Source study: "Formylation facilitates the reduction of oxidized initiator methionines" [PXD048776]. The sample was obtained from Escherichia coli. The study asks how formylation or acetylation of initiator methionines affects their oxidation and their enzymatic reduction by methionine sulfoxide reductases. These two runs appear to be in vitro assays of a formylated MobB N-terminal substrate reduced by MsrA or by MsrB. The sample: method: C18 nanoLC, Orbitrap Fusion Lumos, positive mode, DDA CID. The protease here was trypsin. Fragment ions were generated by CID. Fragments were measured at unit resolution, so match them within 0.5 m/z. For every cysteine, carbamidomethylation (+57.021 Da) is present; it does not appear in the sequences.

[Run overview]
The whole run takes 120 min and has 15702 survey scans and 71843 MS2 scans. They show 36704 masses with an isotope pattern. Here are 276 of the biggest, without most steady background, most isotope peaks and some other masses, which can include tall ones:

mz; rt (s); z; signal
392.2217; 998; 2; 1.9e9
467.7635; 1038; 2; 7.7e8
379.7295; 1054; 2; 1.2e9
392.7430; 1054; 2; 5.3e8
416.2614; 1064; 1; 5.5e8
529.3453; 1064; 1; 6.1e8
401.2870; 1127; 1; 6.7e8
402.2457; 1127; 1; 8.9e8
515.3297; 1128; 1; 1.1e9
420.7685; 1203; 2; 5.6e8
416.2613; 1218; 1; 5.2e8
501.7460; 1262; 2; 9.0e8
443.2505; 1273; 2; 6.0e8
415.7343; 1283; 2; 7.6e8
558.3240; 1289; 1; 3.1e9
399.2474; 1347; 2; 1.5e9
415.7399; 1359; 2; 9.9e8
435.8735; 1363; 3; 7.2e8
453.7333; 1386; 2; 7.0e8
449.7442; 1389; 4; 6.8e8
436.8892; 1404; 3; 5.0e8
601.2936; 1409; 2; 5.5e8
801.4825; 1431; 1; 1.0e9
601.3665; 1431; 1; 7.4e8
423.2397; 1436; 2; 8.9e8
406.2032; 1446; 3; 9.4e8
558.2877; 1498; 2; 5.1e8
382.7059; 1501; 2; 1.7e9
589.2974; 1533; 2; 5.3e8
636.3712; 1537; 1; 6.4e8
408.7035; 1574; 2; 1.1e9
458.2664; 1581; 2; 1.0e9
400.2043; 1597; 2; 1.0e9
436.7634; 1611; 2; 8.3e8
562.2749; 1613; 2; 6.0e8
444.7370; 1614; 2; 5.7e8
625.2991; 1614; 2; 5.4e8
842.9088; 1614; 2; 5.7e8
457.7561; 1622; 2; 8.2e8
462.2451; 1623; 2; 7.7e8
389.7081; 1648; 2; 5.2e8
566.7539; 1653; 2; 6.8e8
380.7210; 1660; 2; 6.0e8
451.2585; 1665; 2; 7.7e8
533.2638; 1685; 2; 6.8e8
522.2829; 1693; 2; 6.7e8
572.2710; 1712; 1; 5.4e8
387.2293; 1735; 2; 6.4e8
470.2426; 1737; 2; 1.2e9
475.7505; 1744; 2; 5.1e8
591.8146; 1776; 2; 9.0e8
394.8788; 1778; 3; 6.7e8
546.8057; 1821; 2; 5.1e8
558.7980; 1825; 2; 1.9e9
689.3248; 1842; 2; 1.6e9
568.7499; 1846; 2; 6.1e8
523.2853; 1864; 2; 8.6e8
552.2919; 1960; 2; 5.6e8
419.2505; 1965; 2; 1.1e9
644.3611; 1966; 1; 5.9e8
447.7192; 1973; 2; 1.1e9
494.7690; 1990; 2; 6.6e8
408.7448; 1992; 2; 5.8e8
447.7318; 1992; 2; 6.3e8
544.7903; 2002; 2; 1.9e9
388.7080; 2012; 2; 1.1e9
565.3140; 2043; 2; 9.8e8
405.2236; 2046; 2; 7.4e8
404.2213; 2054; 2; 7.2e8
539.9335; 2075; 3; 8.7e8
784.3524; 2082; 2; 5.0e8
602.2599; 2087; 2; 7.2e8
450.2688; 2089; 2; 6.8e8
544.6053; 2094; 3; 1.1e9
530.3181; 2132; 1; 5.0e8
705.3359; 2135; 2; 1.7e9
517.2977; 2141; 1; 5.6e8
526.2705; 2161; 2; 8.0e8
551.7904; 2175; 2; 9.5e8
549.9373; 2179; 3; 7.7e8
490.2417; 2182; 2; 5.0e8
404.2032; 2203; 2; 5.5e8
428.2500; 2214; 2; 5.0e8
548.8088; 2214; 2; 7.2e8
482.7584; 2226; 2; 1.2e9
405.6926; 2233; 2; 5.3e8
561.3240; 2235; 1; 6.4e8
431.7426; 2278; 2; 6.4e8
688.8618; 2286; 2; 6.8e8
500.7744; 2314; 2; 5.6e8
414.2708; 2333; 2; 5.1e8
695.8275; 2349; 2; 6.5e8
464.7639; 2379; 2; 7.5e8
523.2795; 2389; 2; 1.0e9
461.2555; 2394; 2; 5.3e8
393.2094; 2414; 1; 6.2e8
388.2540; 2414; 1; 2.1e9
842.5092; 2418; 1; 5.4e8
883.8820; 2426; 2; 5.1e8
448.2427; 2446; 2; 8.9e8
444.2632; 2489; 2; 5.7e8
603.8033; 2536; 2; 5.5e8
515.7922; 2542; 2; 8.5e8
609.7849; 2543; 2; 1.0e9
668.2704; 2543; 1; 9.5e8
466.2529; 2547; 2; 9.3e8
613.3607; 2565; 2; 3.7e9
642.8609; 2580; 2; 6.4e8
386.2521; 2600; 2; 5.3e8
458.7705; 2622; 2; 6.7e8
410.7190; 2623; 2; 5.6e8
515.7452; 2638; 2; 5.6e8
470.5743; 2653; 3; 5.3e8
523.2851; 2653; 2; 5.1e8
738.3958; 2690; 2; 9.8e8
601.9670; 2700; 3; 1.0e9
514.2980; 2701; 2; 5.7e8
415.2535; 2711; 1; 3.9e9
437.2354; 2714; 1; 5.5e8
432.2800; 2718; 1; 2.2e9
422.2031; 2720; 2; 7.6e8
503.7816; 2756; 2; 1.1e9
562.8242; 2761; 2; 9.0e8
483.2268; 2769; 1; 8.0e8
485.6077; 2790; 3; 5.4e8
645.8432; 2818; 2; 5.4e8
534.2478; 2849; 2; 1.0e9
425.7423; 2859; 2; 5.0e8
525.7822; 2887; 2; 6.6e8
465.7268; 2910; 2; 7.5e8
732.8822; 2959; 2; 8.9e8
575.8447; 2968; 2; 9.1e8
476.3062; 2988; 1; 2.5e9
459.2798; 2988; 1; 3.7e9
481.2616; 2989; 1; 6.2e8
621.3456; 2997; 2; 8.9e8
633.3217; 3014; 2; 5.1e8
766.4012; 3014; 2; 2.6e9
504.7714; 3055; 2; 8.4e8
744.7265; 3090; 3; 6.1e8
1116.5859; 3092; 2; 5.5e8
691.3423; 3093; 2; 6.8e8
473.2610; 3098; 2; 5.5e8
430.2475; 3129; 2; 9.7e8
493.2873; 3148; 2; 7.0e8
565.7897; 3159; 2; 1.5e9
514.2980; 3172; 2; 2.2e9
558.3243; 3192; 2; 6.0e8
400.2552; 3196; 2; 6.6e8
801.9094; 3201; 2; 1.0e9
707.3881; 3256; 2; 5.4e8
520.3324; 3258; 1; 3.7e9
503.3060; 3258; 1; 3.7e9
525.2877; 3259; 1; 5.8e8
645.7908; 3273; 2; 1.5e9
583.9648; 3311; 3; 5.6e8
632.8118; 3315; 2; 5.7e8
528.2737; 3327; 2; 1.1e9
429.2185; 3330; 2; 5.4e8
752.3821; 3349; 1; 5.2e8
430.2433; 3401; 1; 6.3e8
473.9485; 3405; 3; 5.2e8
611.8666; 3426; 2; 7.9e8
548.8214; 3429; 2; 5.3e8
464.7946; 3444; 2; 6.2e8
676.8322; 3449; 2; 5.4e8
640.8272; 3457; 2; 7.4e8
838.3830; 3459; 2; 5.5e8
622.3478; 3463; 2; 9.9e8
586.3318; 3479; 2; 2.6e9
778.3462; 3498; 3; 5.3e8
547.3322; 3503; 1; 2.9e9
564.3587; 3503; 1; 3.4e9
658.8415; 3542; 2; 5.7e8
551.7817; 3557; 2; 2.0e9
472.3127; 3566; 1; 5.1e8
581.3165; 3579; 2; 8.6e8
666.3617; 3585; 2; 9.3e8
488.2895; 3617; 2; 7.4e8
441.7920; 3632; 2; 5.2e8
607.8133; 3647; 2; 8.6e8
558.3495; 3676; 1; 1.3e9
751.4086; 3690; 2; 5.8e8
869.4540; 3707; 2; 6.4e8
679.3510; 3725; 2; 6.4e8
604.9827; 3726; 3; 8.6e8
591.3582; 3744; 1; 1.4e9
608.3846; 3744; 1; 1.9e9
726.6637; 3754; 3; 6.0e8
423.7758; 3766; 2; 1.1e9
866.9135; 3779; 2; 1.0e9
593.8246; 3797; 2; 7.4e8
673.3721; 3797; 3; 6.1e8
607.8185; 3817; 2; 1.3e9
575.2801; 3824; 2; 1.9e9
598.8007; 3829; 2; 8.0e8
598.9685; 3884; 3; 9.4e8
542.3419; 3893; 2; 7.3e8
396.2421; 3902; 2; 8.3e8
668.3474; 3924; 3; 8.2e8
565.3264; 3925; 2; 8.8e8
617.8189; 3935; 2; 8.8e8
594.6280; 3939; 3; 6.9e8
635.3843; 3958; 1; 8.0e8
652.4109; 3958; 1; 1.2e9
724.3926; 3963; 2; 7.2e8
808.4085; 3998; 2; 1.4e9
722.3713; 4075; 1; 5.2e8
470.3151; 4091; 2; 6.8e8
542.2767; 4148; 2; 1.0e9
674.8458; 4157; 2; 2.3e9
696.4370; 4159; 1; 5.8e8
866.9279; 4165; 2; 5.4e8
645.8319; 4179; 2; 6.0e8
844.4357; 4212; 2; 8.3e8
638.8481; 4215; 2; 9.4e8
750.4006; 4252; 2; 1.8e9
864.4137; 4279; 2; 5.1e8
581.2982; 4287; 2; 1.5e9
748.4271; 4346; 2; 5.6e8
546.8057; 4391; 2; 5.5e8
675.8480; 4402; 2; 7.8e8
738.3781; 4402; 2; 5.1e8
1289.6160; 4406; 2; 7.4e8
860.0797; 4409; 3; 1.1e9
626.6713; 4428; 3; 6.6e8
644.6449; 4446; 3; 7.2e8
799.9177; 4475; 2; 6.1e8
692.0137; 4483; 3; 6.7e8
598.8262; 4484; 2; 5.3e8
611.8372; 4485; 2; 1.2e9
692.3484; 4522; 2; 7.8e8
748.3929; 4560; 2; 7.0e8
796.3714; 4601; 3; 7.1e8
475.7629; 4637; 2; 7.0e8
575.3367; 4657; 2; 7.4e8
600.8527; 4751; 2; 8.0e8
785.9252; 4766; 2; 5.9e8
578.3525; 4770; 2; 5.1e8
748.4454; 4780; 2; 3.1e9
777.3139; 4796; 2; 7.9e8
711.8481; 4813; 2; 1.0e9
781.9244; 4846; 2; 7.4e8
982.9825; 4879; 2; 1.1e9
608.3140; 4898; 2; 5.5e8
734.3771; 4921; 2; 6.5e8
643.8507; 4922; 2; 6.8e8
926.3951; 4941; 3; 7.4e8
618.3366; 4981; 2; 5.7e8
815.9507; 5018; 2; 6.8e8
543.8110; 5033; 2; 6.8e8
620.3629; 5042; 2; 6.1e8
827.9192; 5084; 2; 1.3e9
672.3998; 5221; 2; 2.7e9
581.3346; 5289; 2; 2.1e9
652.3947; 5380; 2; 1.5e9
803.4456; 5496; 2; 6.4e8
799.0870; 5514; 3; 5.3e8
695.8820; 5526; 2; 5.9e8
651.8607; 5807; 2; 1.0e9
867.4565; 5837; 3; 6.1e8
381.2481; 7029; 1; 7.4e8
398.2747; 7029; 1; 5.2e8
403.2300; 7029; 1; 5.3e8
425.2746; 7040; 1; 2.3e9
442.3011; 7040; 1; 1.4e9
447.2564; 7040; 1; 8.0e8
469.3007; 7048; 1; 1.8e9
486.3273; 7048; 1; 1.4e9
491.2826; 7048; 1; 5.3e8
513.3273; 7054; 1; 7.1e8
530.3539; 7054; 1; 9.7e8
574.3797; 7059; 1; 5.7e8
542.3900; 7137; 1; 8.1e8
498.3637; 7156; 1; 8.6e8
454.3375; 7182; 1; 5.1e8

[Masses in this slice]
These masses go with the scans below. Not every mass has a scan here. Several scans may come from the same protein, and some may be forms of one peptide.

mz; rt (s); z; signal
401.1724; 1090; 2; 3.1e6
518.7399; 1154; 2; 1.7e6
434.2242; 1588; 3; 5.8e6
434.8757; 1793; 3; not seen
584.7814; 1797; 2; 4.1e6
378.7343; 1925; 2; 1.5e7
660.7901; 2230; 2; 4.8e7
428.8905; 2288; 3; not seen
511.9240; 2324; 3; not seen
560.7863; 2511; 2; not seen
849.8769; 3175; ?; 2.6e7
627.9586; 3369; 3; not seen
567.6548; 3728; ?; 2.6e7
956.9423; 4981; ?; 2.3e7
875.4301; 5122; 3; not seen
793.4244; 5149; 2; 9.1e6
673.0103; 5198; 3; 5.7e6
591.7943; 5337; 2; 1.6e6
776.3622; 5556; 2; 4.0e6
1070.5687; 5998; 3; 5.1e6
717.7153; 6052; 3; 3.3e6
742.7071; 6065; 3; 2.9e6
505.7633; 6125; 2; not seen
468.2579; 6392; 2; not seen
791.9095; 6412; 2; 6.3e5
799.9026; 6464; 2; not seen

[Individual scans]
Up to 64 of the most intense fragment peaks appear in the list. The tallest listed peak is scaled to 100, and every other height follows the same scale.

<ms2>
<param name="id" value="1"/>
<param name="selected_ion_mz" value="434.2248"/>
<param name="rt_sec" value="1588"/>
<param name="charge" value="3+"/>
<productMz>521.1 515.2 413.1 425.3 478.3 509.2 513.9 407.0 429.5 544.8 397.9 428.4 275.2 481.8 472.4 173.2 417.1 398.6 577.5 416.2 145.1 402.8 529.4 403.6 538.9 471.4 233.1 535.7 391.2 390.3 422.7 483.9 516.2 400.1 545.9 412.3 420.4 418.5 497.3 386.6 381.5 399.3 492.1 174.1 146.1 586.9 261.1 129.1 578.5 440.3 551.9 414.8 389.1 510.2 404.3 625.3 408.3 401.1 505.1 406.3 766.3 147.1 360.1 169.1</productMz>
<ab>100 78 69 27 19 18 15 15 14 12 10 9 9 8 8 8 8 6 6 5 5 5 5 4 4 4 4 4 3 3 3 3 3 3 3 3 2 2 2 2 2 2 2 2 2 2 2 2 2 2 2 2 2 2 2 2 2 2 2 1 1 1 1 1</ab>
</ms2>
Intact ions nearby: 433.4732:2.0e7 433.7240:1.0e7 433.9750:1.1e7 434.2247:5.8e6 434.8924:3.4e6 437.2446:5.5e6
Fragment ions: y2 = 275.2 | y3 = 390.3 | y7^2+ = 402.8 | y8^2+ = 471.4 | y9^2+ = 521.1 | b4 = 497.3 | b9^2+ = 513.9 | a2 = 233.1 | prec-H2O^3+ = 428.4
Proposed sequence: M[Oxidation]LVHLGEDDKK
Probability correct: 0.95

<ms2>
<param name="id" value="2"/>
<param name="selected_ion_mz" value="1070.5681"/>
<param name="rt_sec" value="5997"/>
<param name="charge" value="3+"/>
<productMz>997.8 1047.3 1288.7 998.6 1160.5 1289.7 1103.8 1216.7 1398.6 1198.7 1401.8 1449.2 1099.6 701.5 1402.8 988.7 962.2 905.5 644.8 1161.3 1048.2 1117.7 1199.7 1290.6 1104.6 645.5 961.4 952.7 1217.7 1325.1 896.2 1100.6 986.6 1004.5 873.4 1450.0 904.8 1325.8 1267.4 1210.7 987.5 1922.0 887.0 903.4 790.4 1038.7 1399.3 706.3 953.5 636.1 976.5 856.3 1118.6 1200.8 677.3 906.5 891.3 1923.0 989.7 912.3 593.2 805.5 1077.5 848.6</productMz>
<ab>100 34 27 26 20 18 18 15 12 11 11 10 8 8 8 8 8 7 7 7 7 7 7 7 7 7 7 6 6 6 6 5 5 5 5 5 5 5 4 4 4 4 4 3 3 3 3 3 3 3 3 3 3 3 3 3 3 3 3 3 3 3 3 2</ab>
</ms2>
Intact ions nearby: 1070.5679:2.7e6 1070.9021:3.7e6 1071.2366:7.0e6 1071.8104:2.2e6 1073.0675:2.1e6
Fragment ions: y7 = 790.4 | y8 = 905.5 | y9 = 976.5 | y10 = 1077.5 | y12 = 1288.7 | y13 = 1401.8 | y13^2+ = 701.5 | y19^2+ = 997.8 | y20^2+ = 1047.3 | y21^2+ = 1103.8 | y22^2+ = 1160.5 | y26^2+ = 1398.6 | y27^2+ = 1449.2 | b8 = 891.3 | b9 = 1004.5 | b11 = 1216.7 | b18 = 1922.0 | b23^2+ = 1210.7 | b8-H2O = 873.4 | b9-H2O = 986.6 | b10-H2O = 1099.6 | b11-H2O = 1198.7 | y8 isotope = 906.5 | b9-H2O isotope = 987.5 | b10-H2O isotope = 1100.6 | b11-H2O isotope = 1199.7 | b11 isotope = 1217.7 | y12 isotope = 1289.7 | y13 isotope = 1402.8 | b18 isotope = 1923.0
Proposed sequence: EALTFDDVLLVPAHSTVLPNTADLSTQLTK
Probability correct: 0.99

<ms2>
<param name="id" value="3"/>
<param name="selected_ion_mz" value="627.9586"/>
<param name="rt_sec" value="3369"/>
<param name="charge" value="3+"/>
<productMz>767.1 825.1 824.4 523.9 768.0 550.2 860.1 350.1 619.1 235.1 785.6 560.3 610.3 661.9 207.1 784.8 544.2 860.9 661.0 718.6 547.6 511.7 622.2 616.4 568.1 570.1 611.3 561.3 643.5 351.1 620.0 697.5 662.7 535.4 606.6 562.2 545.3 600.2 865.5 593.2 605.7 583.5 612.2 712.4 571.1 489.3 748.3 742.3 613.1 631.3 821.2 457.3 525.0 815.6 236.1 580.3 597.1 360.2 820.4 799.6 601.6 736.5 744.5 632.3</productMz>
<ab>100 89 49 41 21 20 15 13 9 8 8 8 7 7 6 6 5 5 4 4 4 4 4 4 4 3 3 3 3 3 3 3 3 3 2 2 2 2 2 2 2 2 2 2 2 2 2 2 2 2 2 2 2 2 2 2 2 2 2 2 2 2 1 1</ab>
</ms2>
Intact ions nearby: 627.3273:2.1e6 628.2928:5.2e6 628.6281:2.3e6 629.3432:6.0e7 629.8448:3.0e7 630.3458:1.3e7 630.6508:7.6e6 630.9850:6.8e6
Fragment ions: y4 = 489.3 | y5 = 560.3 | y12^2+ = 661.0 | y14^2+ = 767.1 | y15^2+ = 824.4 | y15^3+ = 550.2 | y16^2+ = 860.1 | b2 = 235.1 | b3 = 350.1 | b7 = 748.3 | b12^2+ = 661.9 | b13^2+ = 697.5 | a2 = 207.1 | b3 isotope = 351.1 | y5 isotope = 561.3
Proposed sequence: YADPDADFDKLAAEQGR
Probability correct: 0.99

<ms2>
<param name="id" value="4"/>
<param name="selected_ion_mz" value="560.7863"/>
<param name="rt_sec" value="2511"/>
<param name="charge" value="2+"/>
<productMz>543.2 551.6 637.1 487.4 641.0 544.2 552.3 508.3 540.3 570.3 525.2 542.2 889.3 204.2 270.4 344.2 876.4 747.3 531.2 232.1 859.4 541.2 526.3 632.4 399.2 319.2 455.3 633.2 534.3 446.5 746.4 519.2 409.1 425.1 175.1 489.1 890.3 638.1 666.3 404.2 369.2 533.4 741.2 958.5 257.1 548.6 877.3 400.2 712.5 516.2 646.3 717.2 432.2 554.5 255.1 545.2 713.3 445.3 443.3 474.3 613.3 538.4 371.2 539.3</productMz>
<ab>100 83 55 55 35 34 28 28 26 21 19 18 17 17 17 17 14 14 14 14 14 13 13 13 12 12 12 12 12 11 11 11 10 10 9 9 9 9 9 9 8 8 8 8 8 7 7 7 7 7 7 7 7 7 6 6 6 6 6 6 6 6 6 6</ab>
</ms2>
Fragment ions: y4 = 409.1 | y5 = 508.3 | y7 = 666.3 | b6 = 455.3 | b7 = 542.2 | b8 = 613.3 | b9 = 712.5 | b10 = 859.4 | b11 = 958.5 | prec-H2O^2+ = 551.6
Proposed sequence: AIAAGASAVM[Oxidation]VGS
Probability correct: 0.75
Not ruled out: something unlisted (0.25)

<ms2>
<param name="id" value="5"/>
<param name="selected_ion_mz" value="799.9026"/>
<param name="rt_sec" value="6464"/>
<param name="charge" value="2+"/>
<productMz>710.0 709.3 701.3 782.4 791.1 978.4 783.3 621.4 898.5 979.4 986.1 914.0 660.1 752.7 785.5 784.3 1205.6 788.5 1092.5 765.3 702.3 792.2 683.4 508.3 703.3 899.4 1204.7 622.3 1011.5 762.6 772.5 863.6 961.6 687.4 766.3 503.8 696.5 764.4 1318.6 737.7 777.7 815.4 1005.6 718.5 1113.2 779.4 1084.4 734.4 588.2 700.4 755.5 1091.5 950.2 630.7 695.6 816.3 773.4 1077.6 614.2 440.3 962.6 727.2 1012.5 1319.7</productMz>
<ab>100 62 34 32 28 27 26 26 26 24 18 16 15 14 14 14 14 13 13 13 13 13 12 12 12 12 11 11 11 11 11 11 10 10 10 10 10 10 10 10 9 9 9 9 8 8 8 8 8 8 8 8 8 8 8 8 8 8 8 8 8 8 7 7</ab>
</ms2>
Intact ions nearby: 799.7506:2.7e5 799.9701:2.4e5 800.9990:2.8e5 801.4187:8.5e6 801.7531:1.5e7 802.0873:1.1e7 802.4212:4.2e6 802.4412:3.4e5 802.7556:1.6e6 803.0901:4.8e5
Fragment ions: y4 = 508.3 | y5 = 621.4 | y7 = 898.5 | y8 = 1011.5 | b5 = 588.2 | b6 = 701.3 | b7 = 815.4 | b8 = 978.4 | b9 = 1091.5 | b10 = 1204.7 | b11 = 1318.6 | b6-H2O = 683.4 | prec-H2O^2+ = 791.1 | y5 isotope = 622.3 | b6 isotope = 702.3 | y7 isotope = 899.4 | y8 isotope = 1012.5 | b11 isotope = 1319.7
Proposed sequence: IEESEINYLLNVY
Probability correct: 0.99

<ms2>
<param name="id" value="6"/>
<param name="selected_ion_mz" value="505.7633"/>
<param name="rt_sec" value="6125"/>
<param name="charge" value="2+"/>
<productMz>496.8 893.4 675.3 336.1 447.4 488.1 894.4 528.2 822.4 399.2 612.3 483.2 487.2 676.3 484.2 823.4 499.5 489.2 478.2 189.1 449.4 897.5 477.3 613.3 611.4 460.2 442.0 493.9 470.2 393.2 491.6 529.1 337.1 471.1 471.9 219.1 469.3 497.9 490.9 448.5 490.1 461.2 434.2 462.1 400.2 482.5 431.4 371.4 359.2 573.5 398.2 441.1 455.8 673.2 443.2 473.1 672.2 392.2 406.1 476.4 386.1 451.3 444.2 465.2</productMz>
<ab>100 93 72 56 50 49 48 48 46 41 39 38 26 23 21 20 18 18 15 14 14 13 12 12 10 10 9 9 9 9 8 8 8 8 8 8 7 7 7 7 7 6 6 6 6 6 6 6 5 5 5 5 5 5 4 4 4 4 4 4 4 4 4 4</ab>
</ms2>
Fragment ions: y2 = 189.1 | y3 = 336.1 | y4 = 483.2 | y5 = 612.3 | y8 = 897.5 | b4 = 399.2 | b5 = 528.2 | b6 = 675.3 | b7 = 822.4 | b8 = 893.4 | prec-H2O^2+ = 496.8 | b4 isotope = 400.2 | b5 isotope = 529.1 | y5 isotope = 613.3 | b6 isotope = 676.3 | b7 isotope = 823.4 | b8 isotope = 894.4
Proposed sequence: IEGVEFFAV
Probability correct: 0.99

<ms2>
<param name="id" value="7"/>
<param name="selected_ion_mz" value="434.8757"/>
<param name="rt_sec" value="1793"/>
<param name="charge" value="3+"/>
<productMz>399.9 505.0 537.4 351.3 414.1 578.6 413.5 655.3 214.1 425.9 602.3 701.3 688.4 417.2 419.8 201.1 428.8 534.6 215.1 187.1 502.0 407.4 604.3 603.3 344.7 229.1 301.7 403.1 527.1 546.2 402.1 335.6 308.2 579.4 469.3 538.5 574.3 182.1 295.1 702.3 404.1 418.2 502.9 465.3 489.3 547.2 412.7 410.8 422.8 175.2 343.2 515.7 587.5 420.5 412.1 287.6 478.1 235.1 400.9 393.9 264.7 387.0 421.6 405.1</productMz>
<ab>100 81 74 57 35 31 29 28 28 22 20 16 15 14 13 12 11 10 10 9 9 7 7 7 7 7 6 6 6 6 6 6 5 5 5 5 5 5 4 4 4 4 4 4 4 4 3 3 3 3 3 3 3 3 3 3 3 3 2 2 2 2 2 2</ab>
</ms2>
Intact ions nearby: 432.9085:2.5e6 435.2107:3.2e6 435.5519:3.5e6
Fragment ions: y4 = 489.3 | y5 = 604.3 | y6 = 701.3 | y6^2+ = 351.3 | y7^2+ = 419.8 | y9^2+ = 505.0 | b2 = 295.1 | b4 = 465.3 | b5 = 602.3 | y10^2+ or b10^2+ = 578.6 | b5 isotope = 603.3 | y6 isotope = 702.3
Proposed sequence: FM[Oxidation]AVHPDVQDK
Probability correct: 0.99

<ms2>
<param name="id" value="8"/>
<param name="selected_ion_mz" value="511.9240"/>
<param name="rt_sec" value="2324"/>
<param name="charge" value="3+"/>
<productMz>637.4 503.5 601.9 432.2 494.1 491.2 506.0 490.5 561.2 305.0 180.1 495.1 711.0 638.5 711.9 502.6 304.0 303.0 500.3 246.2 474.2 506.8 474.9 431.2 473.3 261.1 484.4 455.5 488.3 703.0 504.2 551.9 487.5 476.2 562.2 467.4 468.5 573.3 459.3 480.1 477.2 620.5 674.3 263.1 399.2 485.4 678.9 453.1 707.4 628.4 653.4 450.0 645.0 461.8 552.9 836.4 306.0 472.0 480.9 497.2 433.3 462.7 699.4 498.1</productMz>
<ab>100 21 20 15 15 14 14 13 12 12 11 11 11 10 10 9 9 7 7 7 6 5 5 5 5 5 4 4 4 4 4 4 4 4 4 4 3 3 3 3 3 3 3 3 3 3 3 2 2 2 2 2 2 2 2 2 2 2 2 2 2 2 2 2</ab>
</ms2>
Fragment ions: y2 = 246.2 | y4 = 432.2 | y5 = 561.2 | y6 = 674.3 | y8^2+ = 459.3 | y10^2+ = 573.3 | y11^2+ = 601.9 | y12^2+ = 637.4 | y13^2+ = 711.0 | b2 = 261.1 | prec-H2O^3+ = 506.0 | y4 isotope = 433.3 | y5 isotope = 562.2
Proposed sequence: IM[Oxidation]AGIDKDIEGEAR
Probability correct: 0.99

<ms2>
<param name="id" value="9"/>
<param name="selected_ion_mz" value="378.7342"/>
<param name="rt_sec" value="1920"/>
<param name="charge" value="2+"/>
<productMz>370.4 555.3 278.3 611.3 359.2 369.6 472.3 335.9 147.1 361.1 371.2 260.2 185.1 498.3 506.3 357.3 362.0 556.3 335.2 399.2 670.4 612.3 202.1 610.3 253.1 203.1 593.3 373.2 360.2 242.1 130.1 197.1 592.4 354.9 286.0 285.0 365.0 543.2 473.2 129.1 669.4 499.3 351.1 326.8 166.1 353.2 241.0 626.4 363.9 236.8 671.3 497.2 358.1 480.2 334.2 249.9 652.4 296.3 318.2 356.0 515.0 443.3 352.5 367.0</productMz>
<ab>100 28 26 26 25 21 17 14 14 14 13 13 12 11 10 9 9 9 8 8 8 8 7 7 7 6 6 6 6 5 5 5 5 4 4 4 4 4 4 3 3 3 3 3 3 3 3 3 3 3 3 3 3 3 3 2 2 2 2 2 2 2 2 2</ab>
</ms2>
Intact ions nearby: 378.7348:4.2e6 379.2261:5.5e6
Fragment ions: y1 = 147.1 | y2 = 260.2 | y3 = 361.1 | y1-NH3 = 130.1 | y5-NH3 = 498.3 | y6-NH3 = 611.3 | b5-NH3 = 480.2 | b6-H2O = 592.4 | b6-NH3 = 593.3 | prec-H2O^2+ = 369.6 | y5-NH3 isotope = 499.3 | y6-NH3 isotope = 612.3
Proposed sequence: QIGPTLK
Probability correct: 0.85
Not ruled out: something unlisted (0.15)

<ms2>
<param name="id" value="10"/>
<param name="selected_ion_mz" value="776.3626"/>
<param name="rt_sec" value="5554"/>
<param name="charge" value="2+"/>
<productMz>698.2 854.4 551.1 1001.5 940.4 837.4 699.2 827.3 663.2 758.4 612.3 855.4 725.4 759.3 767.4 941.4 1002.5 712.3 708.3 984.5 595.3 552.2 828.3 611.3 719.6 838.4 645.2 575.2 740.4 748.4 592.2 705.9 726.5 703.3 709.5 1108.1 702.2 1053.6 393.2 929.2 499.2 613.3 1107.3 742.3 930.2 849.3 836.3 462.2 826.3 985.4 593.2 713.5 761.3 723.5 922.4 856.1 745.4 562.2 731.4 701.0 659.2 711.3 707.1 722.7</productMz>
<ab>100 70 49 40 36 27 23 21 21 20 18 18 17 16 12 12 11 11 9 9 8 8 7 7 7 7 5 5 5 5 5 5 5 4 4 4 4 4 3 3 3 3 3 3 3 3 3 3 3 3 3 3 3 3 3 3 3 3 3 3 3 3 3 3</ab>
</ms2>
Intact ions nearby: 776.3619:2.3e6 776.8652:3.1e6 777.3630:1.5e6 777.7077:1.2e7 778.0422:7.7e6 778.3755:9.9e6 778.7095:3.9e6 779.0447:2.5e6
Fragment ions: y5 = 551.1 | y6 = 698.2 | y7 = 827.3 | y8 = 940.4 | b5 = 499.2 | b6 = 612.3 | b7 = 725.4 | b8 = 854.4 | b9 = 1001.5 | y8-H2O = 922.4 | b6-NH3 = 595.3 | b7-NH3 = 708.3 | b8-NH3 = 837.4 | b9-NH3 = 984.5 | prec-H2O^2+ = 767.4 | y5 isotope = 552.2 | b6 isotope = 613.3 | y6 isotope = 699.2 | b7-NH3 isotope = 709.5 | b7 isotope = 726.5 | y7 isotope = 828.3 | b8-NH3 isotope = 838.4 | b8 isotope = 855.4 | y8 isotope = 941.4 | b9-NH3 isotope = 985.4 | b9 isotope = 1002.5
Proposed sequence: ALENALLEFPGCAM[Oxidation]
Probability correct: 0.90

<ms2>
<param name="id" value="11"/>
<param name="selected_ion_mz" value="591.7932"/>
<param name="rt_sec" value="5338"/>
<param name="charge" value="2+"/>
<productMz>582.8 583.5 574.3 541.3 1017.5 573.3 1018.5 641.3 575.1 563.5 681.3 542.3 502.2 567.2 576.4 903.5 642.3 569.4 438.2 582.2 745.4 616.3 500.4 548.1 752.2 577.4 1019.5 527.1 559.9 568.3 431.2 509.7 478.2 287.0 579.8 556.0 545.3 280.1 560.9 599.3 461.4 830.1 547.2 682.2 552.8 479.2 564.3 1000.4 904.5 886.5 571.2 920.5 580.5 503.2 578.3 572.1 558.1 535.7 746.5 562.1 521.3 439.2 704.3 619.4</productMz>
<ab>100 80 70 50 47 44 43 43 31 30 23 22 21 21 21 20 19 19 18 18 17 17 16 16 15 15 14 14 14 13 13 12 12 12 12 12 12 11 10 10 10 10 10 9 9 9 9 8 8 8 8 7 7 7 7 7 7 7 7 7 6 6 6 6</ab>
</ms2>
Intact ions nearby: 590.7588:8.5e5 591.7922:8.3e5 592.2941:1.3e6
Fragment ions: y2 = 280.1 | y4 = 438.2 | y5 = 567.2 | y6 = 681.3 | y7 = 752.2 | b4 = 431.2 | b5 = 502.2 | b6 = 616.3 | b7 = 745.4 | b9 = 903.5 | b10 = 1017.5 | b6-NH3 = 599.3 | b9-NH3 = 886.5 | b10-NH3 = 1000.4 | prec-H2O^2+ = 582.8 | y4 isotope = 439.2 | b5 isotope = 503.2 | y6 isotope = 682.2 | b7 isotope = 746.5 | b9 isotope = 904.5
Proposed sequence: LLGFANEGTNF
Probability correct: 0.99

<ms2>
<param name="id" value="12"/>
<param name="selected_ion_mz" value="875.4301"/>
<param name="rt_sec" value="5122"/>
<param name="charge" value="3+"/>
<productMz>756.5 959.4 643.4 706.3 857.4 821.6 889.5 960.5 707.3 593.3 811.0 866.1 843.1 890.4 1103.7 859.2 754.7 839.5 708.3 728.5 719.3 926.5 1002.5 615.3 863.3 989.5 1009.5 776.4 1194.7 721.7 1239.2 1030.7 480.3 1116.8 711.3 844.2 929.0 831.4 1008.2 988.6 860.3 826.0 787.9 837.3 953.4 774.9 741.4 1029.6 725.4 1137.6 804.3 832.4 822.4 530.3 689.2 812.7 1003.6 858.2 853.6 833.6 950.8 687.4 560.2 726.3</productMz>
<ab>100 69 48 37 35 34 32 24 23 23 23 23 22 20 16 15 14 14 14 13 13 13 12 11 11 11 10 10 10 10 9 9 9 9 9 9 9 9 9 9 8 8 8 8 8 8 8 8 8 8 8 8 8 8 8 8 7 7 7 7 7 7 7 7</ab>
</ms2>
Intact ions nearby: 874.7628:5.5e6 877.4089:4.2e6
Fragment ions: y7 = 719.3 | y9 = 889.5 | y10 = 1002.5 | y20^2+ = 959.4 | b6 = 706.3 | b9 = 989.5 | b16^2+ = 811.0 | b6-NH3 = 689.2 | b23-H2O^2+ = 1137.6 | y9 isotope = 890.4 | y10 isotope = 1003.6
Proposed sequence: FMQEAVPEGTGAM[Oxidation]AAIIGLDDASIAK at M+2
Probability correct: 0.70
Not ruled out: FMQ[Deamidated]EAVPEGTGAM[Oxidation]AAIIGLDDASIAK at M+1 (0.20)
A deamidated peptide is hard to tell from a heavier isotope of the unmodified one.

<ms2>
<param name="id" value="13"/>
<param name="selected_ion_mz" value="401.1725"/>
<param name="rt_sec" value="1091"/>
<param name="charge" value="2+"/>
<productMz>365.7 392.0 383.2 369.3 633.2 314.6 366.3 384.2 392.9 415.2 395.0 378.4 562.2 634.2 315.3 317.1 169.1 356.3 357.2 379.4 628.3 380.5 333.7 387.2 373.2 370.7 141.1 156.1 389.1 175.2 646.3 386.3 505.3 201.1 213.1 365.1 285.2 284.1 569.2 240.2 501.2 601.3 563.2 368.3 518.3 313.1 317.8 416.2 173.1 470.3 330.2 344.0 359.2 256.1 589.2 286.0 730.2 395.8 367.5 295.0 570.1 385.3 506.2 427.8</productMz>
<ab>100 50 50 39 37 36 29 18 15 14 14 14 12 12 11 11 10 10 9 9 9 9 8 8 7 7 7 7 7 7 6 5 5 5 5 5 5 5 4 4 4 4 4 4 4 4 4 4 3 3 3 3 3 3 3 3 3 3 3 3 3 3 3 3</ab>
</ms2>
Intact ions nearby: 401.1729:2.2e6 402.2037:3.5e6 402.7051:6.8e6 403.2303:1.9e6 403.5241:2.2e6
Fragment ions: y1 = 156.1 | y2 = 213.1 | y3 = 284.1 | y4 = 415.2 | y5 = 562.2 | y6 = 633.2 | y6^2+ = 317.1 | y7 = 730.2 | y7^2+ = 365.7 | b2 = 169.1 | b3 = 240.2 | b4 = 387.2 | b5 = 518.3 | b6 = 589.2 | b7 = 646.3 | b7-H2O = 628.3 | a2 = 141.1 | prec-H2O^2+ = 392.0 | y4 isotope = 416.2 | y5 isotope = 563.2 | y6 isotope = 634.2
Proposed sequence: APAM[Oxidation]MAGH
Probability correct: 0.98

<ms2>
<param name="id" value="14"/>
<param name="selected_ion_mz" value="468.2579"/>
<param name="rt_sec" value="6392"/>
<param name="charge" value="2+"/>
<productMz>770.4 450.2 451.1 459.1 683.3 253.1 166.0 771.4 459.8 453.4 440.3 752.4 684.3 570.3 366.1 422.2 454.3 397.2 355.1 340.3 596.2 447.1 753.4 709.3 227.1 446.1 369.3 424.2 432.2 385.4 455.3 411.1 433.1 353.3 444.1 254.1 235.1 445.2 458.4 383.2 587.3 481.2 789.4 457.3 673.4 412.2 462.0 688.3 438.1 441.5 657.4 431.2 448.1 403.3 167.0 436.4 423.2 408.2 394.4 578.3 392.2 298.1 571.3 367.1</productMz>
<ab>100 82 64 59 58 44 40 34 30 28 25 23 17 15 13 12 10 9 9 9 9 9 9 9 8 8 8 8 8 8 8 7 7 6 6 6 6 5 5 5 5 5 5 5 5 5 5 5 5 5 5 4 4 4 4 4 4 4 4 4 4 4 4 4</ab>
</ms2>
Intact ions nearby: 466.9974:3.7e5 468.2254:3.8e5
Fragment ions: y1 = 166.0 | y2 = 253.1 | y3 = 366.1 | y4 = 481.2 | y5 = 596.2 | y6 = 709.3 | b2 = 227.1 | b3 = 340.3 | b4 = 455.3 | b5 = 570.3 | b6 = 683.3 | b7 = 770.4 | y2-H2O = 235.1 | y5-H2O = 578.3 | b7-H2O = 752.4 | prec-H2O^2+ = 459.1 | y3 isotope = 367.1 | b5 isotope = 571.3 | b6 isotope = 684.3 | b7-H2O isotope = 753.4 | b7 isotope = 771.4
Proposed sequence: LLIDDLSF
Probability correct: 0.99

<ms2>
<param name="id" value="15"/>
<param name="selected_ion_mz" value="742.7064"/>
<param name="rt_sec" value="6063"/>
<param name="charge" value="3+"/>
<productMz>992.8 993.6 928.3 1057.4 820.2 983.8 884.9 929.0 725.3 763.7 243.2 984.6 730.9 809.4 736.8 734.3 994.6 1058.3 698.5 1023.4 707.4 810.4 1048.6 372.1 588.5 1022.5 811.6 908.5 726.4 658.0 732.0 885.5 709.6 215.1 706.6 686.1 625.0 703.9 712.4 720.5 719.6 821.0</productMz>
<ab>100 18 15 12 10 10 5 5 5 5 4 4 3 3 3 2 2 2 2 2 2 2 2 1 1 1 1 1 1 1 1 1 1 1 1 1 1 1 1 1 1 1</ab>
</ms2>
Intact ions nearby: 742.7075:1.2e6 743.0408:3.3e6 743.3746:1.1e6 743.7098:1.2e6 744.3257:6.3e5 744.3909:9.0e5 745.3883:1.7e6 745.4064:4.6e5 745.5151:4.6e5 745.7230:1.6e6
Fragment ions: y6 = 809.4 | y12^2+ = 763.7 | y13^2+ = 820.2 | y14^2+ = 884.9 | y15^2+ = 928.3 | y16^2+ = 992.8 | y17^2+ = 1057.4 | b2 = 243.2 | y16-H2O^2+ = 983.8 | prec-H2O^3+ = 736.8 | y6 isotope = 810.4
Proposed sequence: IEESEINYLLNVYNTHFK
Probability correct: 0.99

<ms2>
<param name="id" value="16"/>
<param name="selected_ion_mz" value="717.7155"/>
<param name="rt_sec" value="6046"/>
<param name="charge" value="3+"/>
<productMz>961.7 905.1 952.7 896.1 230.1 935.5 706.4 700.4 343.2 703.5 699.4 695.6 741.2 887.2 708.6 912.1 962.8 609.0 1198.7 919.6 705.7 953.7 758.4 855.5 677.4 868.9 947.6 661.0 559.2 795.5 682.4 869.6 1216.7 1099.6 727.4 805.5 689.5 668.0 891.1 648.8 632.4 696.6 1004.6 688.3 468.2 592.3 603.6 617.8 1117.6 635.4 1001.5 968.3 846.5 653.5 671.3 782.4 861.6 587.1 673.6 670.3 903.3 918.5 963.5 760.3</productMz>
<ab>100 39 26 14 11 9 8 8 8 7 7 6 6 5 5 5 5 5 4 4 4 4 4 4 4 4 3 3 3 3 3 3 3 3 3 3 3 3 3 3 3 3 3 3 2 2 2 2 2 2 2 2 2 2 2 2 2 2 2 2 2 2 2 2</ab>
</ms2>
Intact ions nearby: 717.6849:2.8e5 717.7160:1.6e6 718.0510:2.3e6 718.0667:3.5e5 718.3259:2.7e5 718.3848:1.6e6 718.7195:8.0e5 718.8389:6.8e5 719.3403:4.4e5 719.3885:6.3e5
Relative to scan 2, the neutral mass is about 1058.56 Da lighter. Recurring here: that scan's b9 and b11. Moved by the same mass, divided by the ion's charge: scan 2's y12 to 230.1 (y2 here), y13 to 343.2 (y3 here), y27^2+ to 919.6 (y17^2+ here).
Fragment ions: y2 = 230.1 | y3 = 343.2 | y9 = 935.5 | y15^2+ = 795.5 | y17^2+ = 919.6 | b6 = 677.4 | b9 = 1004.6 | b10 = 1117.6 | b11 = 1216.7 | b16^2+ = 855.5 | b17^2+ = 905.1 | b18^2+ = 961.7 | b17-H2O^2+ = 896.1 | b18-H2O^2+ = 952.7
Proposed sequence: EALTFDDVLLVPAHSTVLPN
Probability correct: 0.98

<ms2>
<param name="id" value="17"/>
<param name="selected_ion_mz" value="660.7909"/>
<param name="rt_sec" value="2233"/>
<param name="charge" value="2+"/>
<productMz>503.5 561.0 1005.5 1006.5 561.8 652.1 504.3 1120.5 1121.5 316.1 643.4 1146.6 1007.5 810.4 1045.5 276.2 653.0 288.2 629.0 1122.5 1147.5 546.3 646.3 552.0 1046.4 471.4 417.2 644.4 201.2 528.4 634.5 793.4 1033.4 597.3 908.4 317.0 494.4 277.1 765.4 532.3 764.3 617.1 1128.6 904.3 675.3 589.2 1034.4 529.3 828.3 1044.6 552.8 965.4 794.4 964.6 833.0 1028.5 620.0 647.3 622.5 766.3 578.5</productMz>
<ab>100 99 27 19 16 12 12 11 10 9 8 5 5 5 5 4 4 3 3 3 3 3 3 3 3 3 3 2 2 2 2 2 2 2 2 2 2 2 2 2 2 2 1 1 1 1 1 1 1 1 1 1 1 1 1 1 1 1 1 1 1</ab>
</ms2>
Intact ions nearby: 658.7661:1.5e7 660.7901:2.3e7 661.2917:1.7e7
Fragment ions: y3 = 417.2 | y5 = 646.3 | y8 = 1005.5 | y8^2+ = 503.5 | y9 = 1120.5 | y9^2+ = 561.0 | b2 = 201.2 | b3 = 316.1 | b5 = 528.4 | b10 = 1146.6 | prec-H2O^2+ = 652.1 | y5 isotope = 647.3 | y8 isotope = 1006.5 | y9 isotope = 1121.5 | b10 isotope = 1147.5
Proposed sequence: SLDPDM[Oxidation]NDELR
Probability correct: 0.99

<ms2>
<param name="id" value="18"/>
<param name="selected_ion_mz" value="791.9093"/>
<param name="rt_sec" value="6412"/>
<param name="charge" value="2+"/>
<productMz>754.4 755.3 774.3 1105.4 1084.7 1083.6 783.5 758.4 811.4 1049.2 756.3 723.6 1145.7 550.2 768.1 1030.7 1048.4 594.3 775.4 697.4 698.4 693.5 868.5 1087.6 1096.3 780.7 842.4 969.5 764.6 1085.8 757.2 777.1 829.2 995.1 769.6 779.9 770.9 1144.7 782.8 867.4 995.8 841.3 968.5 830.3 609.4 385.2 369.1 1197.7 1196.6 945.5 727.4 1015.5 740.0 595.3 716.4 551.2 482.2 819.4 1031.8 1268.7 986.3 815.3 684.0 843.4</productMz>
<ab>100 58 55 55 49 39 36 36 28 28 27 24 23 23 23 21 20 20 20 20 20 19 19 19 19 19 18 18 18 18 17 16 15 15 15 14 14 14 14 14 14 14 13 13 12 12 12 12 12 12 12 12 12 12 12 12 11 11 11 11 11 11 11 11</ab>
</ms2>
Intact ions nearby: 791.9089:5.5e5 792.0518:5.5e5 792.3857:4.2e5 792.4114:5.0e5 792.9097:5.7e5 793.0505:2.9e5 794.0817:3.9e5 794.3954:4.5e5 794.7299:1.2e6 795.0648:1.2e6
Fragment ions: y4 = 550.2 | y5 = 697.4 | y6 = 754.4 | y7 = 867.4 | y8 = 968.5 | y9 = 1083.6 | y10 = 1196.6 | y12^2+ = 684.0 | y13^2+ = 727.4 | b7 = 716.4 | b4-H2O = 369.1 | b5-H2O = 482.2 | b8-H2O = 811.4 | b9-H2O = 868.5 | b10-H2O = 1015.5 | prec-H2O^2+ = 782.8 | y6 isotope = 755.3
Proposed sequence: ESVALDTLGFDFLR
Probability correct: 0.99

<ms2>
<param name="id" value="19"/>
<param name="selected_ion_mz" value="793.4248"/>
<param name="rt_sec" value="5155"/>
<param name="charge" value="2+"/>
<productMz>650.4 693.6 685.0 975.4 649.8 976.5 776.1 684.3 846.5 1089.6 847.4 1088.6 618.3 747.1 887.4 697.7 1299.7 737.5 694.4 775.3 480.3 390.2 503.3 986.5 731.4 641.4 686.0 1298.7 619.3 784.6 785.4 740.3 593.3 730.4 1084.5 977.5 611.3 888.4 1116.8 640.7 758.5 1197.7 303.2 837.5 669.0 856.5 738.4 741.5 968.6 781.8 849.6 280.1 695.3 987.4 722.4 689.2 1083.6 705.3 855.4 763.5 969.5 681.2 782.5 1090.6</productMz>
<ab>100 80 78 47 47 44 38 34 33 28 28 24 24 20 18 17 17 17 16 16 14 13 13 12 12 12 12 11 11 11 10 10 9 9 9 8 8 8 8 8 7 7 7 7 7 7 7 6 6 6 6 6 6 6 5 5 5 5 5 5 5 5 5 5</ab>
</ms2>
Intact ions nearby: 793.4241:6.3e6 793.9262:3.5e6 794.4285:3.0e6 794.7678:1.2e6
Fragment ions: y3 = 303.2 | y4 = 390.2 | y5 = 503.3 | y6 = 618.3 | y7 = 731.4 | y8 = 846.5 | y9 = 975.4 | y10 = 1088.6 | y12 = 1298.7 | y12^2+ = 649.8 | y13^2+ = 693.6 | b6 = 611.3 | b7 = 740.3 | b8 = 855.4 | b9 = 968.6 | b10 = 1083.6 | y13-H2O^2+ = 684.3 | b5-H2O = 480.3 | b6-H2O = 593.3 | b7-H2O = 722.4 | b8-H2O = 837.5 | prec-H2O^2+ = 784.6 | y6 isotope = 619.3 | b7 isotope = 741.5
Proposed sequence: ISSPLLEDIDLSGAR
Probability correct: 0.99

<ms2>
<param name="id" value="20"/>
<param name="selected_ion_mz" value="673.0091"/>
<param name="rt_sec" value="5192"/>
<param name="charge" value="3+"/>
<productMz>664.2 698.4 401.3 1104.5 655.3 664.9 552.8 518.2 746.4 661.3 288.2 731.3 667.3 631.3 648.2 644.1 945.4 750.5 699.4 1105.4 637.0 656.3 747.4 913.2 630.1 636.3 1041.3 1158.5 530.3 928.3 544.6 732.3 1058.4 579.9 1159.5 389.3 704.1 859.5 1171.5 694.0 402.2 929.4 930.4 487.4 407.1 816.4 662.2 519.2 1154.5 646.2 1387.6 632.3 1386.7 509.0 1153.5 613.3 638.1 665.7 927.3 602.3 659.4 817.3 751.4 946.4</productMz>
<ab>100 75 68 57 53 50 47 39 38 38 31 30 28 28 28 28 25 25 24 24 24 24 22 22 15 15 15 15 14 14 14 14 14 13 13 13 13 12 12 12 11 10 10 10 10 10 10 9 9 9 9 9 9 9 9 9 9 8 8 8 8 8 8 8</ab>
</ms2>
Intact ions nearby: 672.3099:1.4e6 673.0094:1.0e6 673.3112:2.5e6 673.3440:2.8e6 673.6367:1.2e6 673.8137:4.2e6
Fragment ions: y2 = 288.2 | y3 = 389.3 | y4 = 518.2 | y5 = 631.3 | y6 = 746.4 | y7 = 859.5 | y11^2+ = 644.1 | b5 = 602.3 | b6 = 731.3 | b10 = 1158.5 | b10^2+ = 579.9 | b11^2+ = 636.3 | b12 = 1386.7 | b12^2+ = 694.0 | b13^2+ = 750.5 | y5-H2O = 613.3 | y10-H2O = 1171.5 | prec-H2O^3+ = 667.3 | y4 isotope = 519.2 | y5 isotope = 632.3 | b6 isotope = 732.3 | y6 isotope = 747.4 | b10 isotope = 1159.5 | b12 isotope = 1387.6
Proposed sequence: M[Oxidation]LLLDEPTNDLDIETLR
Probability correct: 0.99

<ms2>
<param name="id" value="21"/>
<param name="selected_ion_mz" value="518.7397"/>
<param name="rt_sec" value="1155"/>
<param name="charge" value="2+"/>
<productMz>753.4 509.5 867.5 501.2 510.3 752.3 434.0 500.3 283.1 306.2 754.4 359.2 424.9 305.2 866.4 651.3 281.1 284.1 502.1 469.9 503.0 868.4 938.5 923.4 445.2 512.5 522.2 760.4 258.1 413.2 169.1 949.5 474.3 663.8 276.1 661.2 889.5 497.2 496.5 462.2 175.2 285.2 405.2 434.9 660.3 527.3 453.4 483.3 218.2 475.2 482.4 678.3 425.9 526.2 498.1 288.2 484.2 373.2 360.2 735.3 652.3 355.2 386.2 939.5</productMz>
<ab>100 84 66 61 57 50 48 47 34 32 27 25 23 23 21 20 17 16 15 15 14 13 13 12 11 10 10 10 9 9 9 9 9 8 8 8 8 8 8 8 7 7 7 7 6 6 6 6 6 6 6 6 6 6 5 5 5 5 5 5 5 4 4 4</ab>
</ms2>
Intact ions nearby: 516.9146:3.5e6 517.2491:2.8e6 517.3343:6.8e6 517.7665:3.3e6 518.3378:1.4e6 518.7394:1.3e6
Fragment ions: y1 = 175.2 | y3 = 359.2 | y4 = 522.2 | y5 = 651.3 | y6 = 752.3 | y7 = 866.4 | y7^2+ = 434.0 | y8 = 923.4 | y8^2+ = 462.2 | b3 = 285.2 | b4 = 386.2 | b6 = 678.3 | y6-NH3 = 735.3 | b5-H2O = 497.2 | b6-H2O = 660.3 | b6-NH3 = 661.2 | prec-H2O^2+ = 509.5 | y3 isotope = 360.2 | y5 isotope = 652.3
Proposed sequence: IGNTEM[Dioxidation]PSR
Probability correct: 0.90

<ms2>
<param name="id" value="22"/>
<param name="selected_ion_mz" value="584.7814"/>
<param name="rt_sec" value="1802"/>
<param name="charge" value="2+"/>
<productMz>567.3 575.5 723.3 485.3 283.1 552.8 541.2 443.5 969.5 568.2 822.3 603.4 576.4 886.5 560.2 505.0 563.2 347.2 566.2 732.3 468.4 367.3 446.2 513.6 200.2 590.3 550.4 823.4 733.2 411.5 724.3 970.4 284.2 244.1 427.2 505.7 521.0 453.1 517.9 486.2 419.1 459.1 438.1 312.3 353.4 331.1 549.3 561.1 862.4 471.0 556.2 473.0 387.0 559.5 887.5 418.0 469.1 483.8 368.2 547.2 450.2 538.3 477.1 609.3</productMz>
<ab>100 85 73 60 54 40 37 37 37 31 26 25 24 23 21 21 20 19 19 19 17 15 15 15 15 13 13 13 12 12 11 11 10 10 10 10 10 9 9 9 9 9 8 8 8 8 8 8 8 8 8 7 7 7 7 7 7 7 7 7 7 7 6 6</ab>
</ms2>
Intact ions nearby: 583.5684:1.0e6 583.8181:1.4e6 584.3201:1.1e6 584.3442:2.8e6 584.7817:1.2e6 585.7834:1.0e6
Fragment ions: y2 = 312.3 | y3 = 459.1 | y4 = 560.2 | y5 = 723.3 | y6 = 822.3 | y7 = 969.5 | y7^2+ = 485.3 | y8^2+ = 549.3 | b2 = 200.2 | b3 = 347.2 | b4 = 446.2 | b5 = 609.3 | prec-H2O^2+ = 575.5 | y4 isotope = 561.1 | y5 isotope = 724.3 | y6 isotope = 823.4 | y7 isotope = 970.4
Proposed sequence: AQFVYTM[Oxidation]HR
Probability correct: 0.99

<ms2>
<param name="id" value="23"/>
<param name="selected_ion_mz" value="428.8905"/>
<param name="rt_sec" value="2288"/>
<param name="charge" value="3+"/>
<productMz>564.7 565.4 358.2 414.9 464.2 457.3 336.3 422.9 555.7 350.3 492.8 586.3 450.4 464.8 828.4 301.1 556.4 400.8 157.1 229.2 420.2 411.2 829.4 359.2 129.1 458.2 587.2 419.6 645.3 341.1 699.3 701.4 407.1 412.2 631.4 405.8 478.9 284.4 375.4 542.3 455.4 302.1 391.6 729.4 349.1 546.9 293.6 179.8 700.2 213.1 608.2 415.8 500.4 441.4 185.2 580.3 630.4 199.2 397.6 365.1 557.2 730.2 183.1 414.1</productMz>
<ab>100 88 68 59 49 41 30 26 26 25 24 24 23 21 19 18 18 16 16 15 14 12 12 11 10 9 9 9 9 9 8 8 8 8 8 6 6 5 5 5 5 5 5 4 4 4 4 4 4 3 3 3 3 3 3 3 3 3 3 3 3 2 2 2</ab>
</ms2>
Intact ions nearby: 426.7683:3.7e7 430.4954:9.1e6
Fragment ions: y3 = 301.1 | y4 = 358.2 | y5 = 457.3 | y5^2+ = 229.2 | y6 = 586.3 | y6^2+ = 293.6 | y7^2+ = 375.4 | y9^2+ = 500.4 | y10^2+ = 564.7 | b2 = 157.1 | b6 = 699.3 | b6^2+ = 350.3 | b7 = 828.4 | b7^2+ = 414.9 | b8^2+ = 464.2 | b9^2+ = 492.8 | a2 or y1-H2O = 129.1 | y4-NH3 or b6-H2O^2+ = 341.1 | y4 isotope = 359.2 | y5 isotope = 458.2 | y6 isotope = 587.2 | b6 isotope = 700.2 | b7 isotope = 829.4
Proposed sequence: GVEHLYEVGPGK
Probability correct: 0.99

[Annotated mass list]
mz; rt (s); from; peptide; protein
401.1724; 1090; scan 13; APAM[Oxidation]MAGH; fabD
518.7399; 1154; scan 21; IGNTEM[Dioxidation]PSR; ettA
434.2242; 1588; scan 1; M[Oxidation]LVHLGEDDKK; hsdM
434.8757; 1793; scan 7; FM[Oxidation]AVHPDVQDK; fabY
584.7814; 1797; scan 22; AQFVYTM[Oxidation]HR; ettA
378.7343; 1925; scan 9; QIGPTLK; gshB
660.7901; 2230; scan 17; SLDPDM[Oxidation]NDELR; ftsZ
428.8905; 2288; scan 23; GVEHLYEVGPGK; fabD
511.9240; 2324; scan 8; IM[Oxidation]AGIDKDIEGEAR; ettA
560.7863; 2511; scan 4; AIAAGASAVM[Oxidation]VGS (uncertain); guaB, if the peptide is right
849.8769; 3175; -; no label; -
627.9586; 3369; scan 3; YADPDADFDKLAAEQGR; ettA
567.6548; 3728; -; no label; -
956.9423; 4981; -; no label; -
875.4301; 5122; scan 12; FMQEAVPEGTGAM[Oxidation]AAIIGLDDASIAK at M+2 (uncertain); fabD
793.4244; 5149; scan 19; ISSPLLEDIDLSGAR; ftsZ
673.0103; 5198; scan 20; M[Oxidation]LLLDEPTNDLDIETLR; ettA
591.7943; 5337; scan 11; LLGFANEGTNF; nupC
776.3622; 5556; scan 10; ALENALLEFPGCAM[Oxidation]; ettA
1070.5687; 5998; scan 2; EALTFDDVLLVPAHSTVLPNTADLSTQLTK; guaB
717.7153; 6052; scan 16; EALTFDDVLLVPAHSTVLPN; guaB
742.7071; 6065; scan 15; IEESEINYLLNVYNTHFK; glpD
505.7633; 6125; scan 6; IEGVEFFAV; ftsZ
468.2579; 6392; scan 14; LLIDDLSF; ettA
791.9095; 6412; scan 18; ESVALDTLGFDFLR; purF
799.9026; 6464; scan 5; IEESEINYLLNVY; glpD

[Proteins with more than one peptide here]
- Scans 2 and 16: 2 peptides of Inosine-5'-monophosphate dehydrogenase (guaB, P0ADG8). These scans cover residues 7-36 of its 488 residues. Scan 4 may belong here too.
- Scans 3, 8, 10, 14, 20, 21 and 22: 7 peptides of Energy-dependent translational throttle protein EttA (ettA, P0A9W4). These scans cover residues 2-10, 51-64, 111-127, 337-344, 417-425 and 465-495 of its 555 residues.
- Scans 5 and 15: 2 peptides of Aerobic glycerol-3-phosphate dehydrogenase (glpD, P13035). These scans cover residues 284-301 of its 501 residues.
- Scans 6, 17 and 19: 3 peptides of Cell division protein FtsZ (ftsZ, P0A9A8). These scans cover residues 34-42, 244-258 and 297-307 of its 383 residues.
- Scans 12, 13 and 23: 3 peptides of Malonyl CoA-acyl carrier protein transacylase (fabD, P0AAI9). These scans cover residues 84-91, 120-145 and 268-279 of its 309 residues.